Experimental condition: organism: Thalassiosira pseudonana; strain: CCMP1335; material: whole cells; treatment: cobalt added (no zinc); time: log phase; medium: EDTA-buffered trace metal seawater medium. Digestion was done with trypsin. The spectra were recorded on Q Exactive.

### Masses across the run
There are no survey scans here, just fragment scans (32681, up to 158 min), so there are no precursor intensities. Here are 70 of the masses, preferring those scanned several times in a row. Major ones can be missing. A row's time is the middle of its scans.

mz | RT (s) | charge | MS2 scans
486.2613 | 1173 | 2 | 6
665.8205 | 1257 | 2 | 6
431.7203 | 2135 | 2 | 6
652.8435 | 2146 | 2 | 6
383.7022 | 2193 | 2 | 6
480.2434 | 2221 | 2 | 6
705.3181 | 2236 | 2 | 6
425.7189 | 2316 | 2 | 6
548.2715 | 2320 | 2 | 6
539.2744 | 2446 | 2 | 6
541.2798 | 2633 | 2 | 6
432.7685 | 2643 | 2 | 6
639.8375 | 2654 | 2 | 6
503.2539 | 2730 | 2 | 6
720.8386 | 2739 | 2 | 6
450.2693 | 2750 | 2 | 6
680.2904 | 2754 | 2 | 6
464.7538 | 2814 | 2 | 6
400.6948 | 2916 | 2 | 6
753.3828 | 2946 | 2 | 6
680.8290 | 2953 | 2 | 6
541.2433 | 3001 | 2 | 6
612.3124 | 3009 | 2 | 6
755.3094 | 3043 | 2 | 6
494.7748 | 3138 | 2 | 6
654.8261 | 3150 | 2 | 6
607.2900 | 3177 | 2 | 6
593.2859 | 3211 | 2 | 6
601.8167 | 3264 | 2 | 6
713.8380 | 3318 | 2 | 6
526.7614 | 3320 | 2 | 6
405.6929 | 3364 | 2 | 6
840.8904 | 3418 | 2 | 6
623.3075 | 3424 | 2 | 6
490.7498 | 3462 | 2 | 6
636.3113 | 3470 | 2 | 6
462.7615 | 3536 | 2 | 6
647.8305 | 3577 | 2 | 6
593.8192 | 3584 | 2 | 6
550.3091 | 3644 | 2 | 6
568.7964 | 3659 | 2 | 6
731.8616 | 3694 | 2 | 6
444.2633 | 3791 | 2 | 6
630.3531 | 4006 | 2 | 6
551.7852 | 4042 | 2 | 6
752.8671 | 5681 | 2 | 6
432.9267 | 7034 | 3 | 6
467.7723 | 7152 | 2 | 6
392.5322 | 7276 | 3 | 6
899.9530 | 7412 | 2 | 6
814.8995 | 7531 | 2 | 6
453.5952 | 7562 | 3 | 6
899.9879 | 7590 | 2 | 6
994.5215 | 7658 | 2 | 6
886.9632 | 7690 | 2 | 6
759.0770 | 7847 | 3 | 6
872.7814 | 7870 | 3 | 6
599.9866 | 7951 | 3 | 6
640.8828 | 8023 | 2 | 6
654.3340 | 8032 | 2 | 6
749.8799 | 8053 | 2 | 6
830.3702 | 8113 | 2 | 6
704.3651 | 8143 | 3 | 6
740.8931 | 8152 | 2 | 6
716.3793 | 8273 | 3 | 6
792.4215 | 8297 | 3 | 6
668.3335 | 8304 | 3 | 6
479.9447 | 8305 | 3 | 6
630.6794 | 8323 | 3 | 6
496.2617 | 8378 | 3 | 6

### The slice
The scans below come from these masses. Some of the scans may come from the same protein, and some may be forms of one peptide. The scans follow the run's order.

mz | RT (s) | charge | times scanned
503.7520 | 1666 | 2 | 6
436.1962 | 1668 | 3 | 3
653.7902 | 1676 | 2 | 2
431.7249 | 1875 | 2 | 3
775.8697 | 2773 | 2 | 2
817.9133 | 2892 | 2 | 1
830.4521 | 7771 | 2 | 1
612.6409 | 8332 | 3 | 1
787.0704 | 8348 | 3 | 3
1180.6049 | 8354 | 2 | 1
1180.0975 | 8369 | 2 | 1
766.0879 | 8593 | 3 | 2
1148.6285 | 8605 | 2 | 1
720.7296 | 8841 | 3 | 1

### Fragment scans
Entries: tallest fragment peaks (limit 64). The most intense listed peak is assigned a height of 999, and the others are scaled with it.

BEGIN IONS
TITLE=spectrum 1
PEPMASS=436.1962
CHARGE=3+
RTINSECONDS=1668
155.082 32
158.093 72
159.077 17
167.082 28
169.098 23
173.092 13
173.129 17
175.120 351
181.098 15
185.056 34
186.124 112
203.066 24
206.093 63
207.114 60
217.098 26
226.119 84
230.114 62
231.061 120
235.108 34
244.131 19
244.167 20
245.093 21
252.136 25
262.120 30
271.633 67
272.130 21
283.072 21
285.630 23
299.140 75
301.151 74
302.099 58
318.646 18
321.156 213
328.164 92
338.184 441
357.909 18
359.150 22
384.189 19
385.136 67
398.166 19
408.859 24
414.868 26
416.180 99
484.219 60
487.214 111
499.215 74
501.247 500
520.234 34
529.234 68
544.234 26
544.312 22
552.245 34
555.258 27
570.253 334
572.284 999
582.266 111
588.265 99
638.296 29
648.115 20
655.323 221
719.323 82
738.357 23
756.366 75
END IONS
Candidate: GKDDATM[Oxidation]AYYR
Posterior probability: 0.99
Other contenders: none found
From: Pt17531-like protein (FCP3, B8CEQ3, Thalassiosira pseudonana)
Identified fragments:
  155.082 int. AT-H2O
  158.093 y1-NH3
  169.098 b2-NH3
  173.092 int. AT
  175.120 y1
  186.124 b2
  203.066 int. DD-CO
  231.061 int. DD
  235.108 b5-H2O 2+
  244.131 int. KD
  285.630 b6-H2O 2+
  301.151 b3
  302.099 int. DDA
  321.156 y2-NH3
  338.184 y2
  359.150 b7-H2O 2+
  398.166 b4-H2O
  414.868 prec-CH4SO 3+
  416.180 b4
  484.219 y3-NH3
  487.214 b5
  501.247 y3
  555.258 y4-NH3
  570.253 b6-H2O
  572.284 y4
  588.265 b6
  655.323 y5-CH4SO
  719.323 y5
  756.366 y6-CH4SO

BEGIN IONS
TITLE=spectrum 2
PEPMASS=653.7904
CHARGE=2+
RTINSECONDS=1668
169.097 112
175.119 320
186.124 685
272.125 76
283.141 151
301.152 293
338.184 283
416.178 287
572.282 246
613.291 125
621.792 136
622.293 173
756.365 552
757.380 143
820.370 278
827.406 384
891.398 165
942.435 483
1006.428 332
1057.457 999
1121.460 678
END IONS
The same neutral mass as scan 1, in a different charge state and at about the same time. The peaks in common include scan 1's b2, b3, b4, y1, y2 and y4.
Candidate: GKDDATM[Oxidation]AYYR
Posterior probability: 0.99
Other contenders: none found
From: Pt17531-like protein (FCP3, B8CEQ3, Thalassiosira pseudonana)
Identified fragments:
  169.097 b2-NH3
  175.119 y1
  186.124 b2
  283.141 b3-H2O
  301.152 b3
  338.184 y2
  416.178 b4
  572.282 y4
  621.792 prec-CH4SO 2+
  622.293 prec-CH4SO 2+ isotope
  756.365 y6-CH4SO
  820.370 y6
  827.406 y7-CH4SO
  891.398 y7
  942.435 y8-CH4SO
  1006.428 y8
  1057.457 y9-CH4SO
  1121.460 y9

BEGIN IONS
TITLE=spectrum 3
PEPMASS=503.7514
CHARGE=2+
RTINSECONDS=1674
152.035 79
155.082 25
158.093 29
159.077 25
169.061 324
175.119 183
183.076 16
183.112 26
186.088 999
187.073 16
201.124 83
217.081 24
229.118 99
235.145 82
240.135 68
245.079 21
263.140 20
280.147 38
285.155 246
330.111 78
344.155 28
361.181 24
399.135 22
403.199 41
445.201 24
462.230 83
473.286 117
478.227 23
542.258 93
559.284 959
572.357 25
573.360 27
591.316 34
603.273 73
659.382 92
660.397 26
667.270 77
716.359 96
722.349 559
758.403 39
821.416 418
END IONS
Candidate: GQVYPTGER
Posterior probability: 0.99
Other contenders: none found
From: Cytochrome f (petA, A0T0R9, Thalassiosira pseudonana)
Identified fragments:
  158.093 a2
  159.077 int. TG
  169.061 b2-NH3
  175.119 y1
  186.088 b2
  187.073 int. GE
  235.145 int. VY-CO
  263.140 int. VY
  280.147 y5 2+
  285.155 b3
  344.155 y3-NH3
  361.181 y3
  445.201 y4-NH3
  462.230 y4
  542.258 y5-NH3
  559.284 y5
  722.349 y6
  821.416 y7

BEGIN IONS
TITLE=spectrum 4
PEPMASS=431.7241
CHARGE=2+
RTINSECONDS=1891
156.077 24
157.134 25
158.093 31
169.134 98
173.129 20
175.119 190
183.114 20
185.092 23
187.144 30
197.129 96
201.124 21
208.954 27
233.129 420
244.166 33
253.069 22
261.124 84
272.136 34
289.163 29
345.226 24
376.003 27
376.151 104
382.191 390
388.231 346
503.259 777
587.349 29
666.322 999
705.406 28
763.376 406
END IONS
Candidate: VPYDVNR
Posterior probability: 0.99
Other contenders: none found
From: Cytochrome f (petA, A0T0R9, Thalassiosira pseudonana)
Identified fragments:
  158.093 y1-NH3
  169.134 a2
  175.119 y1
  197.129 b2
  233.129 int. PY-CO
  261.124 int. PY
  272.136 y2-NH3
  289.163 y2
  376.151 int. PYD
  382.191 y6 2+
  388.231 y3
  503.259 y4
  666.322 y5
  763.376 y6

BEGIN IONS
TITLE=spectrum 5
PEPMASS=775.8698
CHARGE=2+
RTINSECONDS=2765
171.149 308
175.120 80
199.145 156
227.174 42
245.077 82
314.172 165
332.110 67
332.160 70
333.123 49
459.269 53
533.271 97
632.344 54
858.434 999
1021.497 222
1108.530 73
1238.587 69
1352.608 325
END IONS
Candidate: VVDESYPEVSSSPR
Posterior probability: 0.99
Other contenders: none found
From: Uncharacterized protein (THAPSDRAFT_25713, B8CFH5, Thalassiosira pseudonana)
Identified fragments:
  171.149 a2
  175.120 y1
  199.145 b2
  245.077 int. DE
  314.172 b3
  332.110 int. DES
  533.271 y5
  632.344 y6
  858.434 y8
  1021.497 y9
  1108.530 y10
  1352.608 y12

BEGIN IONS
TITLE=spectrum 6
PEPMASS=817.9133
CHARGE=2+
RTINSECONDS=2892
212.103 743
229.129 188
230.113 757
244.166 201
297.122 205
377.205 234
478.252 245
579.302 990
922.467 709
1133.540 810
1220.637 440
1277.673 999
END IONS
Candidate: GATQGGQITEITTTEK
Posterior probability: 0.90
Other contenders: none found
From: Cytochrome f (petA, A0T0R9, Thalassiosira pseudonana)
Identified fragments:
  212.103 b3-H2O
  230.113 b3
  377.205 y3
  478.252 y4
  579.302 y5
  922.467 y8
  1220.637 y11
  1277.673 y12

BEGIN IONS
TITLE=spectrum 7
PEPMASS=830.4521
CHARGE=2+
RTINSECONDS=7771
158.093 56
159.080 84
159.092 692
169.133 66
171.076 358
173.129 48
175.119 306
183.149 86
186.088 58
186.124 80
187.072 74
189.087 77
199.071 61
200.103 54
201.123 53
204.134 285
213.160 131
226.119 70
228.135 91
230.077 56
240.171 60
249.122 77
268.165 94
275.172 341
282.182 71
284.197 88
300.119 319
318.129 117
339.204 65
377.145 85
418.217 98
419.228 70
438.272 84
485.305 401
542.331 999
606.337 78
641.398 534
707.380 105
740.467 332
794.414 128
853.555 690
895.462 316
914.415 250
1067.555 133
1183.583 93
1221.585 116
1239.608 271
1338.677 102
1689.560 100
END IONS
Candidate: STEFDNILVVGPIAGK
Posterior probability: 0.99
Other contenders: none found
From: Cytochrome f (petA, A0T0R9, Thalassiosira pseudonana)
Identified fragments:
  171.076 b2-H2O
  186.124 y2-H2O
  189.087 b2
  204.134 y2
  213.160 int. LV
  228.135 int. NI
  230.077 int. DN
  268.165 int. GPI
  275.172 y3
  282.182 int. PIA
  300.119 b3-H2O
  318.129 b3
  339.204 int. GPIA
  377.145 int. FDN
  485.305 y5
  542.331 y6
  641.398 y7
  740.467 y8
  853.555 y9

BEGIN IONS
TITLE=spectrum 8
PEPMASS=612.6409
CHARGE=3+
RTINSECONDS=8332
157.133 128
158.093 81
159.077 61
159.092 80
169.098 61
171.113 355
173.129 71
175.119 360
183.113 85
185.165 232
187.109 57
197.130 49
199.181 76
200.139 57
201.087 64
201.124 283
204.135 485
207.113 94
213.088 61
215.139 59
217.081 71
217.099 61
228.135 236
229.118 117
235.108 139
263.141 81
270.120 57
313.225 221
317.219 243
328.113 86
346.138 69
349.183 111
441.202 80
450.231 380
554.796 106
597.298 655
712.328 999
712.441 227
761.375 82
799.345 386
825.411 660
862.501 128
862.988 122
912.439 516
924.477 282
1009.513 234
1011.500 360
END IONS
Candidate: VKEDPDDIVIDFTSSR
Posterior probability: 0.99
Other contenders: none found
From: Sulfate transporter (THAPSDRAFT_263781, B8LBV2, Thalassiosira pseudonana)
Identified fragments:
  158.093 y1-NH3
  175.119 y1
  201.124 int. DI-CO
  213.088 int. DP
  229.118 int. DI
  328.113 int. DPD
  349.183 y3
  441.202 int. PDDI
  450.231 y4
  597.298 y5
  712.328 y6
  799.345 b7
  825.411 y7
  912.439 b8
  924.477 y8
  1011.500 b9

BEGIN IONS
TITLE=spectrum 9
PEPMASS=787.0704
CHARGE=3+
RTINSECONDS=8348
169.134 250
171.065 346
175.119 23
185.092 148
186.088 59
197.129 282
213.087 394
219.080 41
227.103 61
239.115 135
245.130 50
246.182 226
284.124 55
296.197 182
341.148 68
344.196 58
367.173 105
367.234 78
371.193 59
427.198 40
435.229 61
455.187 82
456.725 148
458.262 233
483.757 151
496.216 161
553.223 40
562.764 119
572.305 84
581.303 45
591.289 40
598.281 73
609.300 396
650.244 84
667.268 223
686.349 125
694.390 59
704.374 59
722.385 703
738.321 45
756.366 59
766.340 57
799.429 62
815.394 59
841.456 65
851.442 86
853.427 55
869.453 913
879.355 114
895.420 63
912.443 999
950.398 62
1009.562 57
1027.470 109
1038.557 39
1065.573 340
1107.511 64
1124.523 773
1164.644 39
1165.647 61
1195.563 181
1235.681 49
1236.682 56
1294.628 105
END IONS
Candidate: THQELIFPVVAPDPENNPDVK
Posterior probability: 0.99
Other contenders: none found
From: Cytochrome f (petA, A0T0R9, Thalassiosira pseudonana)
Identified fragments:
  169.134 int. PV-CO
  185.092 int. PD-CO
  197.129 int. PV
  213.087 int. PD
  227.103 int. PE
  239.115 b2
  245.130 int. FP
  246.182 y2
  284.124 int. APD
  296.197 int. PVV
  341.148 int. PEN
  344.196 int. FPV
  367.173 b3
  367.234 int. PVVA
  371.193 int. QEL
  435.229 b7 2+
  455.187 int. PENN
  456.725 y8 2+
  458.262 y4
  483.757 b8 2+
  496.216 b4
  553.223 int. PDPEN
  562.764 y10 2+
  572.305 y5
  581.303 a5
  591.289 b5-H2O
  598.281 y11 2+
  609.300 b5
  667.268 int. PDPENN
  686.349 y6
  694.390 a6
  704.374 b6-H2O
  722.385 b6
  815.394 y7
  841.456 a7
  851.442 b7-H2O
  869.453 b7
  895.420 y8-NH3
  912.443 y8
  1027.470 y9
  1065.573 b9
  1124.523 y10
  1164.644 b10
  1195.563 y11
  1235.681 b11
  1236.682 b11 isotope
  1294.628 y12

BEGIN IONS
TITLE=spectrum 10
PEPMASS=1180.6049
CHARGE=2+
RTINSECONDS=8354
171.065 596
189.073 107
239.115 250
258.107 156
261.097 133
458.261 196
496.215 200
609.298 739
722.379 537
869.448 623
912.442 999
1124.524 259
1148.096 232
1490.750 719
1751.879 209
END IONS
Candidate: THQELIFPVVAPDPENNPDVK with an M+1 precursor
Posterior probability: 0.90
Other contenders: none found
From: Cytochrome f (petA, A0T0R9, Thalassiosira pseudonana)
Identified fragments:
  239.115 b2
  258.107 int. QE
  458.261 y4
  496.215 b4
  609.298 b5
  722.379 b6
  869.448 b7
  912.442 y8
  1124.524 y10
  1490.750 y14

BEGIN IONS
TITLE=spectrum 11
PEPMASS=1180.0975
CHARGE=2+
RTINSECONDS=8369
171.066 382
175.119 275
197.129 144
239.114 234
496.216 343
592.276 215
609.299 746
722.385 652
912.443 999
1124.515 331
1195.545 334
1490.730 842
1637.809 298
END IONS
Same neutral mass as scan 9, in a different charge state and at about the same time. Recurring here: that scan's b2, b4, b5, b6, y8, y10 and y11.
Candidate: THQELIFPVVAPDPENNPDVK
Posterior probability: 0.90
Other contenders: none found
From: Cytochrome f (petA, A0T0R9, Thalassiosira pseudonana)
Identified fragments:
  197.129 int. PV
  239.114 b2
  496.216 b4
  592.276 b5-NH3
  609.299 b5
  722.385 b6
  912.443 y8
  1124.515 y10
  1195.545 y11
  1490.730 y14
  1637.809 y15

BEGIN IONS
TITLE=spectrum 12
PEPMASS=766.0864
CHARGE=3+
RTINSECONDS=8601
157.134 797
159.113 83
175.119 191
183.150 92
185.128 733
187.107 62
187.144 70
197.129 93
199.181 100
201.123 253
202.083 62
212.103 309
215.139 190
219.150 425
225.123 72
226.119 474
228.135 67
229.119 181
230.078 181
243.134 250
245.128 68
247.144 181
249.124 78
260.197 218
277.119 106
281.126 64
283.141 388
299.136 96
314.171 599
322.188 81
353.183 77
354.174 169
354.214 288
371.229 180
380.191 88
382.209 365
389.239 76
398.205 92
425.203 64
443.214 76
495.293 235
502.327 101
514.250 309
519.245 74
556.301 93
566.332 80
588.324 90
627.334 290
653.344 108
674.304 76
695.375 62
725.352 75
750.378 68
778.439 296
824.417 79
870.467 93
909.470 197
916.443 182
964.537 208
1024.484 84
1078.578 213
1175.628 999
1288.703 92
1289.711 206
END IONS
Candidate: AIEIEAPQGVLPNSVFEIEIK
Posterior probability: 0.98
Other contenders: none found
From: Cytochrome f (petA, A0T0R9, Thalassiosira pseudonana)
Identified fragments:
  157.134 a2
  159.113 int. SV-CO
  185.128 b2
  187.107 int. SV
  202.083 int. NS
  212.103 int. PN
  215.139 int. IE-CO
  219.150 int. VF-CO
  225.123 int. IE-H2O
  226.119 int. PQ
  243.134 int. IE
  247.144 int. VF
  249.124 int. FE-CO
  260.197 y2
  277.119 int. FE
  281.126 int. PNS-H2O
  283.141 int. PQG
  299.136 int. PNS
  314.171 b3
  371.229 y3-H2O
  382.209 int. PQGV
  389.239 y3
  398.205 int. PNSV
  443.214 int. EIEA
  495.293 int. PQGVL
  502.327 y4
  519.245 int. FEIE
  556.301 b5
  588.324 y10 2+
  627.334 b6
  778.439 y6
  909.470 b9
  964.537 y8
  1078.578 y9
  1175.628 y10
  1288.703 y11

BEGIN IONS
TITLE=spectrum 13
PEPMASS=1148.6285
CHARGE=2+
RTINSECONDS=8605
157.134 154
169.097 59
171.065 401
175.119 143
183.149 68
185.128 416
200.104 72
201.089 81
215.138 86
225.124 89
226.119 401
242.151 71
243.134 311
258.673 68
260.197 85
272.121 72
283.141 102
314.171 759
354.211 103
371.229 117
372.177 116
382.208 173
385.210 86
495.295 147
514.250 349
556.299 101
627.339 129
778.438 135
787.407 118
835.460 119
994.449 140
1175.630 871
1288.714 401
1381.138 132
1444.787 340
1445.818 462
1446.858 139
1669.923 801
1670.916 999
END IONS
The same neutral mass as scan 12, in a different charge state and at about the same time. Shared peaks include scan 12's b2, b3, b5, b6, y2, y6, y10 and y11.
Candidate: AIEIEAPQGVLPNSVFEIEIK
Posterior probability: 0.90
Other contenders: none found
From: Cytochrome f (petA, A0T0R9, Thalassiosira pseudonana)
Identified fragments:
  157.134 a2
  169.097 int. AP
  185.128 b2
  201.089 int. EA
  215.138 int. IE-CO
  225.124 int. IE-H2O
  226.119 int. PQ
  243.134 int. IE
  260.197 y2
  283.141 int. PQG
  314.171 b3
  371.229 y3-H2O
  372.177 int. EIE
  382.208 int. PQGV
  495.295 int. PQGVL
  556.299 b5
  627.339 b6
  778.438 y6
  835.460 y15 2+
  1175.630 y10
  1288.714 y11
  1669.923 y15
  1670.916 y15 isotope

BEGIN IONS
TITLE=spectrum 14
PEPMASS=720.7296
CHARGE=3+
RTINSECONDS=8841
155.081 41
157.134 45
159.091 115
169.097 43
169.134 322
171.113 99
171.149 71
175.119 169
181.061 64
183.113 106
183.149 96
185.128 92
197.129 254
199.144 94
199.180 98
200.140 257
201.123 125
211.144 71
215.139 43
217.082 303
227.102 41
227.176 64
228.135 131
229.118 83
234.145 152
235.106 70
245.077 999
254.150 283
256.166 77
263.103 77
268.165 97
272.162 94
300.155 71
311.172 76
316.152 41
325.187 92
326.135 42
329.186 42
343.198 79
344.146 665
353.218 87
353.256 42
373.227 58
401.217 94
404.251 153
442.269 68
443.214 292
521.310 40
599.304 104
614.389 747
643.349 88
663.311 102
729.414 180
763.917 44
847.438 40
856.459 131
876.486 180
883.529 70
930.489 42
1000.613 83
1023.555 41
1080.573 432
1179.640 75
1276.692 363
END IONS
Candidate: DEVVVGITAPVGFFDPLGLSK
Posterior probability: 0.90
Other contenders: none found
From: Pt17531-like protein (FCP3, B8CEQ3, Thalassiosira pseudonana)
Identified fragments:
  169.097 int. AP
  169.134 int. PV-CO
  171.113 int. GI
  171.149 int. VV-CO
  183.113 int. LS-H2O
  183.149 int. PL-CO
  197.129 int. PV
  199.144 int. VV
  201.123 int. LS
  211.144 int. PL
  215.139 int. IT
  217.082 a2
  229.118 int. EV
  234.145 y2
  235.106 int. FD-CO
  245.077 b2
  254.150 int. PVG
  256.166 int. VVG
  263.103 int. FD
  268.165 int. APV
  272.162 int. GIT
  316.152 a3
  325.187 int. APVG
  326.135 b3-H2O
  343.198 int. GITA
  344.146 b3
  401.217 int. PVGF
  404.251 y4
  443.214 b4
  599.304 b6
  614.389 y6
  663.311 int. PVGFFD
  729.414 y7
  876.486 y8
  1023.555 y9
  1179.640 y11
  1276.692 y12

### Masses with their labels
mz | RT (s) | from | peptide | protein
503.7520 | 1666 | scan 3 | GQVYPTGER | petA
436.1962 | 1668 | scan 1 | GKDDATM[Oxidation]AYYR | FCP3
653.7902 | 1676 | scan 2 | GKDDATM[Oxidation]AYYR | FCP3
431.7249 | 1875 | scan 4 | VPYDVNR | petA
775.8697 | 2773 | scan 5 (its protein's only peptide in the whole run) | VVDESYPEVSSSPR | Uncharacterized protein (B8CFH5) (rests on one peptide)
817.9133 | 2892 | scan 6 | GATQGGQITEITTTEK | petA
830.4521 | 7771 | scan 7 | STEFDNILVVGPIAGK | petA
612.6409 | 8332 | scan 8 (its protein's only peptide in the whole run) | VKEDPDDIVIDFTSSR | Sulfate transporter (B8LBV2) (rests on one peptide)
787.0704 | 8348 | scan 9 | THQELIFPVVAPDPENNPDVK | petA
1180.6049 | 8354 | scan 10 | THQELIFPVVAPDPENNPDVK with an M+1 precursor | petA
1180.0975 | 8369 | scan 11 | THQELIFPVVAPDPENNPDVK | petA
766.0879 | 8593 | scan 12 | AIEIEAPQGVLPNSVFEIEIK | petA
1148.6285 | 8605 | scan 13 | AIEIEAPQGVLPNSVFEIEIK | petA
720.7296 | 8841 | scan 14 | DEVVVGITAPVGFFDPLGLSK | FCP3

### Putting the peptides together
- Scans 1, 2 and 14: 2 peptides of Pt17531-like protein (FCP3, B8CEQ3, Thalassiosira pseudonana). These scans cover residues 34-65 of its 196 residues.
- Scans 3, 4, 6, 7, 9, 10, 11, 12 and 13: 6 peptides of Cytochrome f (petA, A0T0R9, Thalassiosira pseudonana). These scans cover residues 60-87, 136-172, 187-195 and 202-217 of its 314 residues.